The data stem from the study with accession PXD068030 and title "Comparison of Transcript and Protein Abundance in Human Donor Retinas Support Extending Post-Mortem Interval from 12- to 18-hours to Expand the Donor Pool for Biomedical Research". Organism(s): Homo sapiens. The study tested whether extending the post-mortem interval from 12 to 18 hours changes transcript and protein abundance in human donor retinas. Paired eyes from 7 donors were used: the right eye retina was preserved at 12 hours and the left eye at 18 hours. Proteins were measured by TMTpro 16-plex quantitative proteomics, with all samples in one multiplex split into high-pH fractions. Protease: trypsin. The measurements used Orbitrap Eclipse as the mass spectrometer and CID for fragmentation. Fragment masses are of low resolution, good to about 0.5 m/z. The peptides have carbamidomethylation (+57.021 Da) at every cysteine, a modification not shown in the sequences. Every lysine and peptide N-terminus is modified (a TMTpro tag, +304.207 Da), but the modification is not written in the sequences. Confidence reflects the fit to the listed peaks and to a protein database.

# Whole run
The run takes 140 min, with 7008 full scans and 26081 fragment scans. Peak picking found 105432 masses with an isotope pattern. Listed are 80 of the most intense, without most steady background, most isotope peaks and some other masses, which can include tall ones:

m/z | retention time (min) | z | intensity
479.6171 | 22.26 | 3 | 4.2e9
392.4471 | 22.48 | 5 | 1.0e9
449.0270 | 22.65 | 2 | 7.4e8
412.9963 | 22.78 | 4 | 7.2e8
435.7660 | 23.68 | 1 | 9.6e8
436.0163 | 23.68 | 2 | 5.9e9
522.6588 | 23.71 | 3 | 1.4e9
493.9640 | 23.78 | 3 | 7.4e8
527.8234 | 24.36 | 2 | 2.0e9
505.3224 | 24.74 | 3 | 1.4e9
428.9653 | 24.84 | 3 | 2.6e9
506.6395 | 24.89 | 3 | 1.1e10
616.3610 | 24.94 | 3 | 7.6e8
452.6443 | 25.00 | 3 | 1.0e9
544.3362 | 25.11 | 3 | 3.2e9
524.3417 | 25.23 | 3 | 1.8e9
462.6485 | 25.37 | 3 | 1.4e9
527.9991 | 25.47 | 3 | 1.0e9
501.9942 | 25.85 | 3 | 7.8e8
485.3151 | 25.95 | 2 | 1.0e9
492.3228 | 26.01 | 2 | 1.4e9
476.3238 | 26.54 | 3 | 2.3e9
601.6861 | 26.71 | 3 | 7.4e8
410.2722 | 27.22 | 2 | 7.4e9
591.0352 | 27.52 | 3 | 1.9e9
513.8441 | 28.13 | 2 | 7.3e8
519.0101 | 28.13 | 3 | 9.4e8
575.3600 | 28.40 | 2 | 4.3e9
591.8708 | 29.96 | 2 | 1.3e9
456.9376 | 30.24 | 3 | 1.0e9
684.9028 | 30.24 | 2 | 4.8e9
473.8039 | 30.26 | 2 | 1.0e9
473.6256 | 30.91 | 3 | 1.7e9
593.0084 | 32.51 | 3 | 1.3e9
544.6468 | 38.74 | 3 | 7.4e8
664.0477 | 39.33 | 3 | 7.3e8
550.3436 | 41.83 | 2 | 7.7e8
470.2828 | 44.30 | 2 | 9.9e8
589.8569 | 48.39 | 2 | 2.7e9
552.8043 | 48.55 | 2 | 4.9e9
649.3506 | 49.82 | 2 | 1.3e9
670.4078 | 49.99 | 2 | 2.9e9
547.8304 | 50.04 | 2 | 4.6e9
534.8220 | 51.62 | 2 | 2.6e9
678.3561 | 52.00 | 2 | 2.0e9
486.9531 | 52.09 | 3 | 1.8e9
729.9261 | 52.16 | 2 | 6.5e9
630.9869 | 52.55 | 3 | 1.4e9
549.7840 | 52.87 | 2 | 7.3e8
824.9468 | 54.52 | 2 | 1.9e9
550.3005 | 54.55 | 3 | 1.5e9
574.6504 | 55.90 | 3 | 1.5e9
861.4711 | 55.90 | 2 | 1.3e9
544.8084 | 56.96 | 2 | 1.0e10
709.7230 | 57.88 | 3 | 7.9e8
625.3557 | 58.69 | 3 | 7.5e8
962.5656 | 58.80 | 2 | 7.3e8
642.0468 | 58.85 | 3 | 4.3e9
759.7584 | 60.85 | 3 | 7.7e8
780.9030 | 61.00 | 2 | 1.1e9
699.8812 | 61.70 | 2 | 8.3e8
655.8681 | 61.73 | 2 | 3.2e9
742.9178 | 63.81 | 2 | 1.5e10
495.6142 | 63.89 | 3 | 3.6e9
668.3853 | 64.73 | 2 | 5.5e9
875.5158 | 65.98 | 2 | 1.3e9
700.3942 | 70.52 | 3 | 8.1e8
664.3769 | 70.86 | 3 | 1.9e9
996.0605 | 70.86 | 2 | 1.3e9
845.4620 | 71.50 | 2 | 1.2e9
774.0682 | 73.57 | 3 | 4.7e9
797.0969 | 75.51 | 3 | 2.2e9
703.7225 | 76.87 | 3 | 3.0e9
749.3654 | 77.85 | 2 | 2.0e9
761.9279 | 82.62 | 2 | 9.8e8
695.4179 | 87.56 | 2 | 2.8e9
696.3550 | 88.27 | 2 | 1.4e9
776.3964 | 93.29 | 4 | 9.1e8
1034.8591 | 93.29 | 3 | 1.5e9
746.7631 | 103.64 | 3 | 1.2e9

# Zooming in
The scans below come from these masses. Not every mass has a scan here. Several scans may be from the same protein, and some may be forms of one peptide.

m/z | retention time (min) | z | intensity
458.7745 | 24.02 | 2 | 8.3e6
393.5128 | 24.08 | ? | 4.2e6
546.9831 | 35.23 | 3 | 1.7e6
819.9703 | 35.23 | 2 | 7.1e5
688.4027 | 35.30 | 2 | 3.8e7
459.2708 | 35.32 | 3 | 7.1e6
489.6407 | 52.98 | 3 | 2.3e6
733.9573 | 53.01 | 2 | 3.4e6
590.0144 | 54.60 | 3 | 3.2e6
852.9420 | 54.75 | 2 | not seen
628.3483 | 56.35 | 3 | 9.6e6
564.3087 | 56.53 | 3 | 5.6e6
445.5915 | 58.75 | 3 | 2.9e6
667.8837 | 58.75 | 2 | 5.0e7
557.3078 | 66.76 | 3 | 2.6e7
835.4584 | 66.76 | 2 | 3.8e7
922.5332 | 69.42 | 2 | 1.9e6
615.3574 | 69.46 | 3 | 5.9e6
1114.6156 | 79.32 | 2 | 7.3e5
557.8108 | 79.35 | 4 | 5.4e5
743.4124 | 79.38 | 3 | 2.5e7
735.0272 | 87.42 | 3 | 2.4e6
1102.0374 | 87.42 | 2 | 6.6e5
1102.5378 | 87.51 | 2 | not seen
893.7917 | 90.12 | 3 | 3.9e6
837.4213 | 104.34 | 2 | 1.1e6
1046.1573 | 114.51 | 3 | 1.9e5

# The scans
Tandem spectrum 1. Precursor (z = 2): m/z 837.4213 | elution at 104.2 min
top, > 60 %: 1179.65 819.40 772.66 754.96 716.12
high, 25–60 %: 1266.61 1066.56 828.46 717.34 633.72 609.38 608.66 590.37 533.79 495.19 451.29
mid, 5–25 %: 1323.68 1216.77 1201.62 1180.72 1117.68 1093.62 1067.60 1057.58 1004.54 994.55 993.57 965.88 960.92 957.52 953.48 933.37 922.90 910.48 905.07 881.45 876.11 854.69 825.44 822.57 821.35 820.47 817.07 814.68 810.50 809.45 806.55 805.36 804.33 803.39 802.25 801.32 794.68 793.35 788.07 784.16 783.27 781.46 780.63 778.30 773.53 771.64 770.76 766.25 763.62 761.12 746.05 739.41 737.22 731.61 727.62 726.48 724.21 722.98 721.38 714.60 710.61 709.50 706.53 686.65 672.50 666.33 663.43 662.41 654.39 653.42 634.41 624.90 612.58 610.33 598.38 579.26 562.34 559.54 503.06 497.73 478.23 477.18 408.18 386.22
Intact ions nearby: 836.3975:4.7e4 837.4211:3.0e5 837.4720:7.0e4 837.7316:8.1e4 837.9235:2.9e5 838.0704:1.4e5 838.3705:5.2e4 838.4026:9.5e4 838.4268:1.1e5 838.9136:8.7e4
Fragment annotation: y4 = 408.18 | y5 +S = 495.19 | y6 +L = 608.66 | y7 +L = 721.38 | b3 +AAD = 562.34 | b4 +F = 709.50 | b6 +ED = 953.48 | b7 +L = 1066.56 | b8 +L = 1179.65 | b9 +S = 1266.61 | b10 +G = 1323.68 | y5-H2O = 477.18 | a5 = 810.50 | precursor-H2O²⁺ = 828.46 | b4+i = 710.61 | b7+i = 1067.60 | b8+i = 1180.72
Assignment: AADFEDLLSGQGF
Est. probability: 0.99
Source protein: Auxilin (DNAJC6, O75061)

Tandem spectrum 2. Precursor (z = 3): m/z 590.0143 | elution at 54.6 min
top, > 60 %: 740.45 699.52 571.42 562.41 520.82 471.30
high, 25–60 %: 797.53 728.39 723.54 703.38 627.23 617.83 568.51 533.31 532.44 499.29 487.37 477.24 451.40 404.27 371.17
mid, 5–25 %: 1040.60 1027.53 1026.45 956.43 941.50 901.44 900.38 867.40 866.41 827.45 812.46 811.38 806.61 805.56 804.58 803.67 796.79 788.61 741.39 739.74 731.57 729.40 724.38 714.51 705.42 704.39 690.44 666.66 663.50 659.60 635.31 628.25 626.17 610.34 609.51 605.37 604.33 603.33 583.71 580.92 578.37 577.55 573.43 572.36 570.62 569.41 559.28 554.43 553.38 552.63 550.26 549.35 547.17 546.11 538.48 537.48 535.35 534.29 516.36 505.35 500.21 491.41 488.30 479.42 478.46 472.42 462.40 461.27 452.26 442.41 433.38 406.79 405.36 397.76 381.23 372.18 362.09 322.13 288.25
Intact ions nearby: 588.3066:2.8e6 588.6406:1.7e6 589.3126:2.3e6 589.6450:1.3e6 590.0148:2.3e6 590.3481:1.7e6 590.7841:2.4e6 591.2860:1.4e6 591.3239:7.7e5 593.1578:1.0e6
Fragment annotation: y3 +PVR = 371.17 | y4 +Q = 499.29 | y5 +Q = 627.23 | y6 +T = 728.39 | y7 +V = 827.45 | y8 +E = 956.43 | b1 +V = 404.27 | b6 = 941.50 | b6²⁺ = 471.30 | b7 +V = 1040.60 | b7²⁺ = 520.82 | b8²⁺ +T = 571.42 | b12²⁺ = 797.53 | b8-H2O²⁺ = 562.41 | b10²⁺ or b4 = 699.52 | y3+i = 372.18 | y4+i = 500.21 | y5+i = 628.25 | y6+i = 729.40
Assignment: VPPTLEVTQQPVR
Est. probability: 0.90
Source protein: Tyrosine-protein phosphatase non-receptor type substrate 1 (SIRPA, P78324) (or a close relative)

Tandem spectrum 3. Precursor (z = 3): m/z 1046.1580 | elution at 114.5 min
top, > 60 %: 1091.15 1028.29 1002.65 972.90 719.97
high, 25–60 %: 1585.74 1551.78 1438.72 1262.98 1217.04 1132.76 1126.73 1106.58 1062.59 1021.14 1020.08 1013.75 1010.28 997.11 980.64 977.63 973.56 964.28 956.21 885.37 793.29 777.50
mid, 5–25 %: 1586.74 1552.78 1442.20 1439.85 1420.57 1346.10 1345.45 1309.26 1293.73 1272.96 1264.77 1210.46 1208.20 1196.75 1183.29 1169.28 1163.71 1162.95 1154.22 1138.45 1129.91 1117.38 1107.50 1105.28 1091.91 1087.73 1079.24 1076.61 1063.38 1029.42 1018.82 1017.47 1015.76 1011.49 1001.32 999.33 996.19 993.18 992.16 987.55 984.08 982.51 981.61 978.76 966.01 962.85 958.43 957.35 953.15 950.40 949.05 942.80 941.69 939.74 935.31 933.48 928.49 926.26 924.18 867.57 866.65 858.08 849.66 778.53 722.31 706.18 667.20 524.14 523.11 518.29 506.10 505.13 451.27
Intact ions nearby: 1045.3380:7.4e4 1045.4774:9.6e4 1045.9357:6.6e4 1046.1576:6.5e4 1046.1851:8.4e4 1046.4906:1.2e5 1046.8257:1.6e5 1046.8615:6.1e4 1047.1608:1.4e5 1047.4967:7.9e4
Fragment annotation: y5 = 722.31 | y6 +Y = 885.37 | y13 = 1551.78 | b9 = 1106.58 | b12²⁺ +GQF = 719.97 | b13 +F = 1585.74 | b13²⁺ = 793.29 | b17²⁺ = 977.63 | b19²⁺ +QV = 1091.15 | b20²⁺ +A = 1126.73 | b21²⁺ +Y = 1208.20 | b8-H2O = 1017.47 | b12 or b24²⁺ = 1438.72 | b9+i = 1107.50 | y13+i = 1552.78 | b13+i = 1586.74
Assignment: LSGGDDDAAGQFFPEAAQVAYQM[+15.9949]WEL
Est. probability: 0.90
Source protein: Annexin A6 (ANXA6, P08133)

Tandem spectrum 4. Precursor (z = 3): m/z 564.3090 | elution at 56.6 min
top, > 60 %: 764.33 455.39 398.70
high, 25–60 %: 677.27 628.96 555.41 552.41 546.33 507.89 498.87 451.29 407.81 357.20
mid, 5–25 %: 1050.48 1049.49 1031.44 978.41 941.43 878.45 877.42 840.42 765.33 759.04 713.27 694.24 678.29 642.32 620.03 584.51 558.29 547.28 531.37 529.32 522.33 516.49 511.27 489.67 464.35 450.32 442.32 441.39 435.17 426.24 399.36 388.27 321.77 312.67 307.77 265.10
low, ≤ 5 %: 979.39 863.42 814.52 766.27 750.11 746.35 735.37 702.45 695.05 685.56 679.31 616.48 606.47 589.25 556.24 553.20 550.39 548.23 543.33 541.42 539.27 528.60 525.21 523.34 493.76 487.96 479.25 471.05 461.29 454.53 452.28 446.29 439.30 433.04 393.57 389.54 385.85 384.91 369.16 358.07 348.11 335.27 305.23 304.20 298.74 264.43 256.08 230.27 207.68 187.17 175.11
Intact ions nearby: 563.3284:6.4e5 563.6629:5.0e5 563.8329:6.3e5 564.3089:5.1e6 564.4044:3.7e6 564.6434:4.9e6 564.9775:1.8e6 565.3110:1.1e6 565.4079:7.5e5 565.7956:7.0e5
Fragment annotation: y1 +R = 175.11 | y2 +E = 304.20 | y3 +M = 435.17 | y5 +LE = 677.27 | y6 +S = 764.33 | y7 +I = 877.42 | y8 +T = 978.41 | y9 +A = 1049.49 | y9²⁺ = 525.21 | b1 +H = 442.32 | b2 +S = 529.32 | b3 +L = 642.32 | b3²⁺ = 321.77 | b4 +A = 713.27 | b4²⁺ = 357.20 | b5 +T = 814.52 | b5²⁺ = 407.81 | b6²⁺ +I = 464.35 | b7²⁺ +S = 507.89 | b9²⁺ +LE = 628.96 | b11²⁺ +ME = 759.04 | b2-H2O = 511.27 | b6-H2O²⁺ = 455.39 | b7-H2O²⁺ = 498.87 | b8-H2O²⁺ = 555.41 | b9-H2O²⁺ = 620.03 | precursor-H2O³⁺ = 558.29 | y5+i = 678.29 | y6+i = 765.33 | y7+i = 878.45 | y8+i = 979.39 | y9+i = 1050.48
Assignment: HSLATISLEMER
Est. probability: 0.99
Source protein: Rootletin (CROCC, Q5TZA2)

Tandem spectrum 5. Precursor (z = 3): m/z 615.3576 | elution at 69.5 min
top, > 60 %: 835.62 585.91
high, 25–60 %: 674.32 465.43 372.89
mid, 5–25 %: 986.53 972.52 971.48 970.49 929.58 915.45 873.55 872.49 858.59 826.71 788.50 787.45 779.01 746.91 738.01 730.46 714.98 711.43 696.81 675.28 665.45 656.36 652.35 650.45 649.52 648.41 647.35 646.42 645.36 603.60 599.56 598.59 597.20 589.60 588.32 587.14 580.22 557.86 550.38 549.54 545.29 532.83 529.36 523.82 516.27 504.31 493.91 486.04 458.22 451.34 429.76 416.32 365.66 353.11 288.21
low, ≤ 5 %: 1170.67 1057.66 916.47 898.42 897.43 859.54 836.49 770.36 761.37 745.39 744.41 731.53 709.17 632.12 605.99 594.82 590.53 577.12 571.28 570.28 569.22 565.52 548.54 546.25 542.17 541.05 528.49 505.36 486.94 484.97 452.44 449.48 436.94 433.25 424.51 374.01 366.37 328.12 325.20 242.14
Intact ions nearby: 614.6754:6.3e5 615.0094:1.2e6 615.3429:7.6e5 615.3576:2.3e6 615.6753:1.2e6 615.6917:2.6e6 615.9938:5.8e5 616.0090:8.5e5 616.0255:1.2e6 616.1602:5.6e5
Fragment annotation: y2 +LR = 288.21 | y3 +Q = 416.32 | y4 +E = 545.29 | y5 +E = 674.32 | y6 +L = 787.45 | y7 +Q = 915.45 | y7²⁺ = 458.22 | y8 +A = 986.53 | y8²⁺ = 493.91 | y9²⁺ +Q = 557.86 | b1 +Q = 433.25 | b2 +A = 504.31 | b4 +LL = 730.46 | b5 +Q = 858.59 | b6 +A = 929.58 | b6²⁺ = 465.43 | b7 +Q = 1057.66 | b7²⁺ = 529.36 | b8 +L = 1170.67 | b8²⁺ = 585.91 | b9²⁺ +E = 650.45 | b10²⁺ +E = 714.98 | b11²⁺ +Q = 779.01 | b12²⁺ +L = 835.62 | y5-H2O = 656.36 | b2+i = 505.36 | y4+i = 546.25 | y5+i = 675.28 | b4+i = 731.53 | y6+i = 788.50 | b5+i = 859.54 | y7+i = 916.47
Assignment: QALLQAQLEEQLR
Est. probability: 0.99
Source protein: Rootletin (CROCC, Q5TZA2)

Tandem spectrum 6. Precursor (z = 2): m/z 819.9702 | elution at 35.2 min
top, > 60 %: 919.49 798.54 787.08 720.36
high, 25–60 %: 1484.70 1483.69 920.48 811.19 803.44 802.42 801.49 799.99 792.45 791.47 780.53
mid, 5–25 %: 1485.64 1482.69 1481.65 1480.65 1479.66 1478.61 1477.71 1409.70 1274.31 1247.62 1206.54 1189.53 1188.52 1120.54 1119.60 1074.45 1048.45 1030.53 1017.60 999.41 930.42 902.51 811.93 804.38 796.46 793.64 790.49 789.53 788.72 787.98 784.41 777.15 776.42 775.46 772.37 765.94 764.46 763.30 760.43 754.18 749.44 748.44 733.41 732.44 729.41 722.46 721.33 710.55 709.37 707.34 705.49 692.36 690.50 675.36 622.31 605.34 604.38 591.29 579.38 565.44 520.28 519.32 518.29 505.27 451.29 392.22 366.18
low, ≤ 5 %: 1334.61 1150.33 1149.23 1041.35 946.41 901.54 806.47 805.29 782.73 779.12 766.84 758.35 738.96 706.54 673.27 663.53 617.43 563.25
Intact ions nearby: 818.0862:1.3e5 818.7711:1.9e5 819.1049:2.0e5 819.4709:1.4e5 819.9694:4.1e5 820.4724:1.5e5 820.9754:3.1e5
Fragment annotation: y1 +K = 451.29 | y2 +N = 565.44 | y3 +G = 622.31 | y4 +S = 709.37 | y6 +PL = 919.49 | y7 +E = 1048.45 | y8 +A = 1119.60 | y9 +Q = 1247.62 | b1 +S = 392.22 | b2 +Q = 520.28 | b3 +A = 591.29 | b4 +E = 720.36 | b6 +PL = 930.42 | b7 +S = 1017.60 | b8 +G = 1074.45 | b9 +N = 1188.52 | y3-H2O = 604.38 | y6-H2O = 901.54 | y7-H2O = 1030.53 | b7-H2O = 999.41 | a3 = 563.25 | a4 or y4-NH3 = 692.36 | precursor-H2O²⁺ = 811.19 | y4+i = 710.55 | b4+i = 721.33 | y6+i = 920.48 | y8+i = 1120.54 | b9+i = 1189.53
Assignment: SQAEPLSGNK
Est. probability: 0.99
Source protein: YLP motif-containing protein 1 (YLPM1, P49750)

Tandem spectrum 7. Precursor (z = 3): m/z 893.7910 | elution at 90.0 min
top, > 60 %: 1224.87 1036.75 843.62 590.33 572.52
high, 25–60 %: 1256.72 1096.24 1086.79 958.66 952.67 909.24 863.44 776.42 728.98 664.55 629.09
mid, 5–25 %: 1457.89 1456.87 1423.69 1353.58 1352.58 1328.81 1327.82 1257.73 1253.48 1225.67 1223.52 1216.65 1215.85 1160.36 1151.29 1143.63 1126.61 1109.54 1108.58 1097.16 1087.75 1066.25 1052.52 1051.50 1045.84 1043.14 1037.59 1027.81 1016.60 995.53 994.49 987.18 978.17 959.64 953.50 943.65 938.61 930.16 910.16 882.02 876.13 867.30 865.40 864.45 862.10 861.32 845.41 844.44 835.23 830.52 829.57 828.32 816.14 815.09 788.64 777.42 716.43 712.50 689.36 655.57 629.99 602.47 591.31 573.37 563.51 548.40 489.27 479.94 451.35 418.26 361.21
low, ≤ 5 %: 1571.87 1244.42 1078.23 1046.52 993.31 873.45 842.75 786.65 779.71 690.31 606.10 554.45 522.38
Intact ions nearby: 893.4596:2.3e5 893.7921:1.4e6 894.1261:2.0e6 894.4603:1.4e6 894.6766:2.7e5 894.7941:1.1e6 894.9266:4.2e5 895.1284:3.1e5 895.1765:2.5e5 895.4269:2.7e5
Fragment annotation: y3 +EGR = 361.21 | y4 +Q = 489.27 | y5 +T = 590.33 | y6 +V = 689.36 | y7 +S = 776.42 | y8 +S = 863.44 | y9 +M = 994.49 | y10 +G = 1051.50 | y11 +G = 1108.58 | y12 +D = 1223.52 | y13 +E = 1352.58 | y14 +A = 1423.69 | y14²⁺ = 712.50 | y17²⁺ +QGL = 861.32 | b1 +I = 418.26 | b3 +LA = 602.47 | b4 +N = 716.43 | b5 +L = 829.57 | b6 +E = 958.66 | b7 +Q = 1086.79 | b8 +G = 1143.63 | b8²⁺ = 572.52 | b9 +L = 1256.72 | b9²⁺ = 629.09 | b10 +A = 1327.82 | b10²⁺ = 664.55 | b11 +E = 1456.87 | b11²⁺ = 728.98 | b12 +D = 1571.87 | b12²⁺ = 786.65 | b13²⁺ +G = 815.09 | b14²⁺ +G = 843.62 | b15²⁺ +M = 909.24 | b16²⁺ +S = 952.67 | b19²⁺ +SVT = 1096.24 | b20²⁺ +Q = 1160.36 | b21²⁺ +E = 1224.87 | b8-NH3 = 1126.61 | b16-H2O²⁺ = 943.65 | b17-H2O²⁺ = 987.18 | b18-H2O²⁺ = 1036.75 | b21-H2O²⁺ = 1215.85 | y5+i = 591.31 | y6+i = 690.31 | y7+i = 777.42 | b5+i = 830.52 | y8+i = 864.45 | b6+i = 959.64 | y9+i = 995.53 | y10+i = 1052.52 | b7+i = 1087.75 | y11+i = 1109.54 | b9+i = 1257.73 | b10+i = 1328.81 | y13+i = 1353.58 | b11+i = 1457.89
Assignment: ILANLEQGLAEDGGMSSVTQEGR
Est. probability: 0.99
Source protein: Trafficking protein particle complex subunit 12 (TRAPPC12, Q8WVT3)

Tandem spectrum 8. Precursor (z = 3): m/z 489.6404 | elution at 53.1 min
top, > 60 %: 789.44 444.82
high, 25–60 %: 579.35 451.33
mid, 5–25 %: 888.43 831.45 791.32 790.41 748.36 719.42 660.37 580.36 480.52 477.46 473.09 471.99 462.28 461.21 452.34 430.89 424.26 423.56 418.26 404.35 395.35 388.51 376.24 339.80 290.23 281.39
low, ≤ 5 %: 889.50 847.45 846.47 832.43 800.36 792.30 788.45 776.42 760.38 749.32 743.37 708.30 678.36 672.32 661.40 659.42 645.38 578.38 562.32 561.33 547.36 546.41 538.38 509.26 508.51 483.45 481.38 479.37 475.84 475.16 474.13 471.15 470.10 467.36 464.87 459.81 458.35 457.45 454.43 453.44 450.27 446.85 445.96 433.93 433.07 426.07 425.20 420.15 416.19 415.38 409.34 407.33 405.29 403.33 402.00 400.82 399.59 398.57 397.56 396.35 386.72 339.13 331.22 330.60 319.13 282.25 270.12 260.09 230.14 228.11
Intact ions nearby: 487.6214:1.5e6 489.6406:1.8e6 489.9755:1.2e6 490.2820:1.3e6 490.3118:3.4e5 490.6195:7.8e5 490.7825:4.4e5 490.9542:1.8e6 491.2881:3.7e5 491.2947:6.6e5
Fragment annotation: y1 +K = 451.33 | y2 +Q = 579.35 | y2²⁺ = 290.23 | y3 +V = 678.36 | y3²⁺ = 339.80 | y4²⁺ +E = 404.35 | y5²⁺ +I = 461.21 | b2 +EI = 547.36 | b3 +I = 660.37 | b4 +E = 789.44 | b5 +V = 888.43 | b5²⁺ = 444.82 | b4²⁺ or y4-H2O²⁺ = 395.35 | y1+i = 452.34 | y2+i = 580.36 | b4+i = 790.41 | b5+i = 889.50
Assignment: EIIEVQK
Est. probability: 0.99
Source protein: DCC-interacting protein 13-beta (APPL2, Q8NEU8)

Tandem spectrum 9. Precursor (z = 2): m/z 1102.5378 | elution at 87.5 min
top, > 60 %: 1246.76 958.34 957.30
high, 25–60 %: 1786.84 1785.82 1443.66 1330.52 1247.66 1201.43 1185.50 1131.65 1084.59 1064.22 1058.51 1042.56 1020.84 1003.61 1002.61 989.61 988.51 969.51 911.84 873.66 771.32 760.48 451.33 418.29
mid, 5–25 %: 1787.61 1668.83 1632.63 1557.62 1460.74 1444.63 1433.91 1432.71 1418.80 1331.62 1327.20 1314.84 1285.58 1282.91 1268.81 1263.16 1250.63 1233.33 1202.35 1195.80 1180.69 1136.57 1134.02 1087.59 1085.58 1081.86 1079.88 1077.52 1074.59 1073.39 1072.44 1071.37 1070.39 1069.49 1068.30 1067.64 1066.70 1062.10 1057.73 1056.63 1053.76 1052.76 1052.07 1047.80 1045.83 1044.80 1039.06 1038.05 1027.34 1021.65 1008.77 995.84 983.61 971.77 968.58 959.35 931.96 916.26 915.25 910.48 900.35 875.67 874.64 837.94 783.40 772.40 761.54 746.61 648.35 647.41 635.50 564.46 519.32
Fragment annotation: y5 = 771.32 | y6 +E = 900.35 | y7 +G = 957.30 | y8 +D = 1072.44 | y9 +E = 1201.43 | y10 +E = 1330.52 | y11 +L = 1443.66 | y14 +TQL = 1785.82 | b1 +I = 418.29 | b2 +T = 519.32 | b3 +Q = 647.41 | b4 +L = 760.48 | b5 +L = 873.66 | b6 +E = 1002.61 | b7 +E = 1131.65 | b8 +D = 1246.76 | b10 +GE = 1432.71 | b4+i = 761.54 | y5+i = 772.40 | b5+i = 874.64 | y7+i = 958.34 | y8+i = 1073.39 | y9+i = 1202.35 | b8+i = 1247.66 | y10+i = 1331.62 | y11+i = 1444.63
Assignment: ITQLLEEDGESYWCR picked at isotope +1
Est. probability: 0.99
Source protein: Embigin (EMB, Q6PCB8)

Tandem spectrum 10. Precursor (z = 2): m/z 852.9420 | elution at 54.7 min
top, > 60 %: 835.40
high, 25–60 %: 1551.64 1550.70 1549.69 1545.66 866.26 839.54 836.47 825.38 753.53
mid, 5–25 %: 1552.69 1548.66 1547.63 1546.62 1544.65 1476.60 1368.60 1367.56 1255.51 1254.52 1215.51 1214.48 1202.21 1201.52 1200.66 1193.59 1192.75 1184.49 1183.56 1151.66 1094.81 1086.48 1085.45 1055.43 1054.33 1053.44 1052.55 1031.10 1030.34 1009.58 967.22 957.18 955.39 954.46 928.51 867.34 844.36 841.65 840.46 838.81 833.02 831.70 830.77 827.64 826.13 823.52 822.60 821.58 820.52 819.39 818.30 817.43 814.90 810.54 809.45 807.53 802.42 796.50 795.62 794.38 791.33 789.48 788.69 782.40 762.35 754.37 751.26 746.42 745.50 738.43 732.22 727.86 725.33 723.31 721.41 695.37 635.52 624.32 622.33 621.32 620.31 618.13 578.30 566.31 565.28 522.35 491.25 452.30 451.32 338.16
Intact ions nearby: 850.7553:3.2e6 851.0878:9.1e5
Fragment annotation: y1 +K = 451.32 | y2 +A = 522.35 | y4 +SE = 738.43 | y5 +T = 839.54 | y6 +D = 954.46 | y7 +M = 1085.45 | y8 +E = 1214.48 | b1 +W = 491.25 | b2 +E = 620.31 | b3 +M = 751.26 | b4 +D = 866.26 | b7 +TSE = 1183.56 | b8 +A = 1254.52 | y4-NH3 = 721.41 | a3 = 723.31 | y1+i = 452.30 | y5+i = 840.46 | y6+i = 955.39 | y7+i = 1086.48 | b7+i = 1184.49
Assignment: WEMDTSEAK
Est. probability: 0.99
Source protein: YLP motif-containing protein 1 (YLPM1, P49750)

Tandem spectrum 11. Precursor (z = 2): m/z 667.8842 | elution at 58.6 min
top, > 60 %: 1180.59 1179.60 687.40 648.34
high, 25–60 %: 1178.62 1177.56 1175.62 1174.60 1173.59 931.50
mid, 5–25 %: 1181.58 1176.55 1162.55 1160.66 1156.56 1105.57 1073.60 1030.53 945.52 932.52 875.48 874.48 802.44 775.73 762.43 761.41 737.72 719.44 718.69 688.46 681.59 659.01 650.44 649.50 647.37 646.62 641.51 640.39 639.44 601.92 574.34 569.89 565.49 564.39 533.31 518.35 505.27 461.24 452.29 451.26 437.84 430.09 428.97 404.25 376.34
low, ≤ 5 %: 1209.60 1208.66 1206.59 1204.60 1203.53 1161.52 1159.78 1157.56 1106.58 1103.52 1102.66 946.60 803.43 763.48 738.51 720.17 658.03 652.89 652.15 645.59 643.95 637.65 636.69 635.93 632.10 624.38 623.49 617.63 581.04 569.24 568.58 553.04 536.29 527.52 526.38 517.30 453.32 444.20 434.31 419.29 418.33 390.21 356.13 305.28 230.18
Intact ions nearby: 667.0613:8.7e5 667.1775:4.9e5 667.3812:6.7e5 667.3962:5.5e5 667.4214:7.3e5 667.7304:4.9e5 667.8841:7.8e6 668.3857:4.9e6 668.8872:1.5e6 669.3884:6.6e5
Fragment annotation: y3 +QSR = 390.21 | y4 +A = 461.24 | y5 +L = 574.34 | y6 +L = 687.40 | y7 +D = 802.44 | y8 +E = 931.50 | b1 +V = 404.25 | b2 +E = 533.31 | b3 +D = 648.34 | b4 +L = 761.41 | b5 +L = 874.48 | b6 +A = 945.52 | b7 +Q = 1073.60 | b8 +S = 1160.66 | y4-NH3 = 444.20 | a1 = 376.34 | a2 = 505.27 | precursor-H2O²⁺ = 659.01 | b3+i = 649.50 | y6+i = 688.46 | b4+i = 762.43 | y7+i = 803.43 | b5+i = 875.48 | y8+i = 932.52 | b6+i = 946.60 | b8+i = 1161.52
Assignment: VEDLLAQSR
Est. probability: 0.99
Source protein: Rootletin (CROCC, Q5TZA2)

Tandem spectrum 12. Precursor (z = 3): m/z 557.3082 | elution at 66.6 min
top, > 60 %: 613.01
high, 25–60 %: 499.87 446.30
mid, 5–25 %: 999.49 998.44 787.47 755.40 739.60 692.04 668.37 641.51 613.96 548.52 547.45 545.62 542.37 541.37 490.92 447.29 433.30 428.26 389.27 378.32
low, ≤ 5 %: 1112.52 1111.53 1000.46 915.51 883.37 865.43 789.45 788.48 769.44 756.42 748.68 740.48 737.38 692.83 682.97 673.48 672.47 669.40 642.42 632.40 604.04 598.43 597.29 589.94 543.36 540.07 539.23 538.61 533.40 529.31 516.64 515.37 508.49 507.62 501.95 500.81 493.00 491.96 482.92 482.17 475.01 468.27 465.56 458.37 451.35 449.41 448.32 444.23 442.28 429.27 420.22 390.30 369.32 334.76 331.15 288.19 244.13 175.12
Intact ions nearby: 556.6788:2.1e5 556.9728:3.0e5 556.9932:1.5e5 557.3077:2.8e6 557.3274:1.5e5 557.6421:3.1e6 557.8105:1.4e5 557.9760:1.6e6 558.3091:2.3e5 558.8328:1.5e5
Fragment annotation: y2 +LR = 288.19 | y3 +T = 389.27 | y4 +G = 446.30 | y6 +LL = 672.47 | y7 +D = 787.47 | y8²⁺ +Q = 458.37 | y9²⁺ +S = 501.95 | b1 +Y = 468.27 | b2 +E = 597.29 | b3 +A = 668.37 | b4 +S = 755.40 | b6 +QD = 998.44 | b6²⁺ = 499.87 | b8²⁺ +LL = 613.01 | b9²⁺ +G = 641.51 | b10²⁺ +T = 692.04 | y4-H2O = 428.26 | y5-H2O = 541.37 | b6-H2O²⁺ = 490.92 | b7-H2O²⁺ = 547.45 | y3+i = 390.30 | y4-H2O+i = 429.27 | y4+i = 447.29 | b3+i = 669.40 | y6+i = 673.48 | b4+i = 756.42 | y7+i = 788.48 | b6+i = 999.49
Assignment: YEASQDLLGTLR
Est. probability: 0.99
Source protein: Rootletin (CROCC, Q5TZA2) (or a close relative)

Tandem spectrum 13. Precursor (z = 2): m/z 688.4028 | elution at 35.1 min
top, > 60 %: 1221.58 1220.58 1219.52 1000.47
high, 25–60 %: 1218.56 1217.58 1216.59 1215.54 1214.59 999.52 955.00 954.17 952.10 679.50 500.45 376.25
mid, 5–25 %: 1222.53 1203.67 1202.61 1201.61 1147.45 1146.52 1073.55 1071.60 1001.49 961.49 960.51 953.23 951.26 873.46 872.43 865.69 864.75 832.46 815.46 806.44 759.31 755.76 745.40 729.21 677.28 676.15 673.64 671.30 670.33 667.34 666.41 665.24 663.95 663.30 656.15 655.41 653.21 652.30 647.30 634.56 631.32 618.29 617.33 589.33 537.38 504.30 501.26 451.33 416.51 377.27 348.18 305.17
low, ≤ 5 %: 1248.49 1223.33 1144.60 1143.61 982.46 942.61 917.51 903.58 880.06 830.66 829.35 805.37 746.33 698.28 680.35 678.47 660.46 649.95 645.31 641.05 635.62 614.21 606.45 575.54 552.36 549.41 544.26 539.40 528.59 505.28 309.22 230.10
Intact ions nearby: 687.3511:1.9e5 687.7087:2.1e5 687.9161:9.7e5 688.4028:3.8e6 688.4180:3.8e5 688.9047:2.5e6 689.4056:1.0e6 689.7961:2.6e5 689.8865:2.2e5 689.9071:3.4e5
Fragment annotation: y4 = 544.26 | y5 +S = 631.32 | y6 +Q = 759.31 | y7 +L = 872.43 | y8 +Q = 1000.47 | b1 +A = 376.25 | b2 +Q = 504.30 | b3 +L = 617.33 | b4 +Q = 745.40 | b5 +S = 832.46 | b6 +Q = 960.51 | b7 +L = 1073.55 | b8 +Q = 1201.61 | y8-H2O = 982.46 | b5-NH3 = 815.46 | a1 = 348.18 | a3 = 589.33 | precursor-H2O²⁺ = 679.50 | b1+i = 377.27 | b2+i = 505.28 | b3+i = 618.29 | b4+i = 746.33 | y7+i = 873.46 | b6+i = 961.49 | y8+i = 1001.49 | b8+i = 1202.61
Assignment: AQLQSQLQR
Est. probability: 0.99
Source protein: Rootletin (CROCC, Q5TZA2)

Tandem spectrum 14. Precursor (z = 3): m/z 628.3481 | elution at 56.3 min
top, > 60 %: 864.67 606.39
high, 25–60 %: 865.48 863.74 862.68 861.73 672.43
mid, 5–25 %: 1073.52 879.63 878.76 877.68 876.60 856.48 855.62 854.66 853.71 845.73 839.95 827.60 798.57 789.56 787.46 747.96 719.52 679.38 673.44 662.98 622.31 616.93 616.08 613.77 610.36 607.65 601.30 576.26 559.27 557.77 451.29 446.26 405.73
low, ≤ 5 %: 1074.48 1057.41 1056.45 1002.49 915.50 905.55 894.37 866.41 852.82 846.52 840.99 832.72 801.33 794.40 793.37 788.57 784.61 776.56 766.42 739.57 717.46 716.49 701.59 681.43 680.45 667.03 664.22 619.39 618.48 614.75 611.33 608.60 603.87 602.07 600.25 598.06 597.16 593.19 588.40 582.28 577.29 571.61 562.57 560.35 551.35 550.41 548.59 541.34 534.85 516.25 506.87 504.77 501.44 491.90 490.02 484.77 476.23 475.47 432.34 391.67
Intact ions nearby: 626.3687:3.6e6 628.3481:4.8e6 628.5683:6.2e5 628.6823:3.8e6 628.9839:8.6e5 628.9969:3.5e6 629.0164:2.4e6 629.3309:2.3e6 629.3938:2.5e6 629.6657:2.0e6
Relative to scan 12, this peptide measures about 213.12 Da heavier. Recurring here: that scan's y4, y6 and y7. Shifted by that mass, divided by the ion's charge: that scan's b6²⁺ to 606.39 (b8²⁺ here), b8²⁺ to 719.52 (b10²⁺ here), b9²⁺ to 747.96 (b11²⁺ here), b10²⁺ to 798.57 (b12²⁺ here).
Fragment annotation: y4 = 446.26 | y5 +L = 559.27 | y6 +L = 672.43 | y7 +D = 787.46 | y8 +Q = 915.50 | y9 +S = 1002.49 | y10 +A = 1073.52 | b4²⁺ = 405.73 | b8²⁺ = 606.39 | b9²⁺ +L = 662.98 | b10²⁺ +L = 719.52 | b11²⁺ +G = 747.96 | b12²⁺ +T = 798.57 | b12-H2O²⁺ = 789.56 | precursor-H2O³⁺ = 622.31 | y6+i = 673.44 | y7+i = 788.57 | y10+i = 1074.48
Assignment: GRYEASQDLLGTLR
Est. probability: 0.99
Source protein: Rootletin (CROCC, Q5TZA2) (or a close relative)

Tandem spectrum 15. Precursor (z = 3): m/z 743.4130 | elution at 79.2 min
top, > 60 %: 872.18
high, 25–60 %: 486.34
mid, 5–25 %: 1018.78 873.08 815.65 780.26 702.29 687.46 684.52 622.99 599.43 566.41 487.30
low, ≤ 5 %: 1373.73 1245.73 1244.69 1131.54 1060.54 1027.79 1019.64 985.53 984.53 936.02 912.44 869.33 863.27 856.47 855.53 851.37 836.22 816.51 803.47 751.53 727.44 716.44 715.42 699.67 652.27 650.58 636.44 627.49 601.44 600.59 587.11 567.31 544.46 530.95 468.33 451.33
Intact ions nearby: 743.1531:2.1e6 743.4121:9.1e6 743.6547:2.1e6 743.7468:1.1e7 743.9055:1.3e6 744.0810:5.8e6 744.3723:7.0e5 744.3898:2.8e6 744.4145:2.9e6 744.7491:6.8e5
Fragment annotation: y4 = 486.34 | y5 +L = 599.43 | y6 +Q = 727.44 | y7 +Q = 855.53 | y8 +E = 984.53 | b7²⁺ = 530.95 | b8²⁺ +A = 566.41 | b9 +L = 1244.69 | b9²⁺ = 622.99 | b10 +E = 1373.73 | b10²⁺ = 687.46 | b12²⁺ +QQ = 815.65 | b13²⁺ +L = 872.18 | b16-H2O²⁺ = 1018.78 | y4+i = 487.30 | y7+i = 856.47 | y8+i = 985.53
Assignment: VAEQAQEALEQQLPTLR
Est. probability: 0.99
Source protein: Rootletin (CROCC, Q5TZA2)

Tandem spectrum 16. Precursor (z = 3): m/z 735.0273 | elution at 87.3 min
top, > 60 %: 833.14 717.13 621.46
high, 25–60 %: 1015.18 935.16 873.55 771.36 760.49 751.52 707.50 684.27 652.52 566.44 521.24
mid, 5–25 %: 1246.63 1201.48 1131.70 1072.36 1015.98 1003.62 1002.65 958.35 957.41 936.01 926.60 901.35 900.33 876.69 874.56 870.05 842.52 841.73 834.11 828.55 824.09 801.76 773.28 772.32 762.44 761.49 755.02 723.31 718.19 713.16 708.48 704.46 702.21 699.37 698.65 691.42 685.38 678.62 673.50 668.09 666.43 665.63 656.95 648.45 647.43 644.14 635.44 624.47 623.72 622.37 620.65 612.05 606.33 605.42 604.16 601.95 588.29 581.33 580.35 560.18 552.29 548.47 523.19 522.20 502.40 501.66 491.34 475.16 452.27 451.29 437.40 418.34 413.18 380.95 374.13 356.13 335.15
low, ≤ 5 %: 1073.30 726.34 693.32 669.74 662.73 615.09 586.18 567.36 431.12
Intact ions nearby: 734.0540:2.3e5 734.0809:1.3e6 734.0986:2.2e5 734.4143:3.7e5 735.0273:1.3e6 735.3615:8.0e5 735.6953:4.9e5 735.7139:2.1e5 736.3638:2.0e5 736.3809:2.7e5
Fragment annotation: y2 +CR = 335.15 | y3 +W = 521.24 | y4 +Y = 684.27 | y5 +S = 771.36 | y6 +E = 900.33 | y7 +G = 957.41 | y8 +D = 1072.36 | y9 +E = 1201.48 | b1 +I = 418.34 | b3 +TQ = 647.43 | b5 +LL = 873.55 | b6 +E = 1002.65 | b7 +E = 1131.70 | b7²⁺ = 566.44 | b8 +D = 1246.63 | b9²⁺ +G = 652.52 | b10²⁺ +E = 717.13 | b13²⁺ +SYW = 935.16 | b14²⁺ +C = 1015.18 | b11-H2O²⁺ = 751.52 | b12-H2O²⁺ = 833.14 | a2 = 491.34 | b4 or b11²⁺ = 760.49 | y3+i = 522.20 | b3+i = 648.45 | y4+i = 685.38 | y5+i = 772.32 | b5+i = 874.56 | y6+i = 901.35 | y7+i = 958.35 | b6+i = 1003.62 | y8+i = 1073.30
Assignment: ITQLLEEDGESYWCR
Est. probability: 0.99
Source protein: Embigin (EMB, Q6PCB8)

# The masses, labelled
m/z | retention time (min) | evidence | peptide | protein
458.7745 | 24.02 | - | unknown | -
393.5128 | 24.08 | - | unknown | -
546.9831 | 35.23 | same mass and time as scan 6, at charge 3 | SQAEPLSGNK | YLPM1
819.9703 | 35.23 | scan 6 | SQAEPLSGNK | YLPM1
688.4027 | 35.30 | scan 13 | AQLQSQLQR | CROCC
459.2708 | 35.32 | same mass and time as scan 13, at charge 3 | AQLQSQLQR | CROCC
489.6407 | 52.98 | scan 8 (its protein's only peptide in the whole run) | EIIEVQK | APPL2 (rests on one peptide)
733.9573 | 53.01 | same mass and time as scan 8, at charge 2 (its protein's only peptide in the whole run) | EIIEVQK | APPL2 (rests on one peptide)
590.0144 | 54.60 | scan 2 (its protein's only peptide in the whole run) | VPPTLEVTQQPVR | SIRPA (or a close relative) (rests on one peptide)
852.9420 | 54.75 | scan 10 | WEMDTSEAK | YLPM1
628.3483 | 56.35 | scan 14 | GRYEASQDLLGTLR | CROCC (or a close relative)
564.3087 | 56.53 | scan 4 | HSLATISLEMER | CROCC
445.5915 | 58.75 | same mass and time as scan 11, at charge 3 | VEDLLAQSR | CROCC
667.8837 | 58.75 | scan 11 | VEDLLAQSR | CROCC
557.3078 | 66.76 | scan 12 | YEASQDLLGTLR | CROCC (or a close relative)
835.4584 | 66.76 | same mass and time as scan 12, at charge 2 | YEASQDLLGTLR | CROCC (or a close relative)
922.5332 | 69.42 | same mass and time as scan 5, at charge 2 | QALLQAQLEEQLR | CROCC
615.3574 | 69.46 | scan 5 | QALLQAQLEEQLR | CROCC
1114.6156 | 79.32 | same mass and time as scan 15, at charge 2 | VAEQAQEALEQQLPTLR | CROCC
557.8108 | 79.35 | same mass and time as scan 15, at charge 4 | VAEQAQEALEQQLPTLR | CROCC
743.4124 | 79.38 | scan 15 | VAEQAQEALEQQLPTLR | CROCC
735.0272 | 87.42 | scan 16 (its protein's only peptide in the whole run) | ITQLLEEDGESYWCR | EMB (rests on one peptide)
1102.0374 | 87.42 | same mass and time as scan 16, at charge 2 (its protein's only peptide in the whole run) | ITQLLEEDGESYWCR | EMB (rests on one peptide)
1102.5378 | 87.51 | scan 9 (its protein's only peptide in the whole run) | ITQLLEEDGESYWCR picked at isotope +1 | EMB (rests on one peptide)
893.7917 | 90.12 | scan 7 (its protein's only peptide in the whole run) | ILANLEQGLAEDGGMSSVTQEGR | TRAPPC12 (rests on one peptide)
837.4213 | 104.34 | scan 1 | AADFEDLLSGQGF | DNAJC6
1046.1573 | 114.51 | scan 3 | LSGGDDDAAGQFFPEAAQVAYQM[+15.9949]WEL | ANXA6

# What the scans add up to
- Scans 4, 5, 11, 12, 13, 14 and 15: 7 peptides of Rootletin (CROCC, Q5TZA2). These scans cover residues 93-101, 360-372, 540-553, 810-826, 1014-1022 and 1083-1094 of its 2017 residues. 2 of the peptides could also come from a close relative.
- Scans 6 and 10: 2 peptides of YLP motif-containing protein 1 (YLPM1, P49750). These scans cover residues 854-863 and 2045-2053 of its 2146 residues.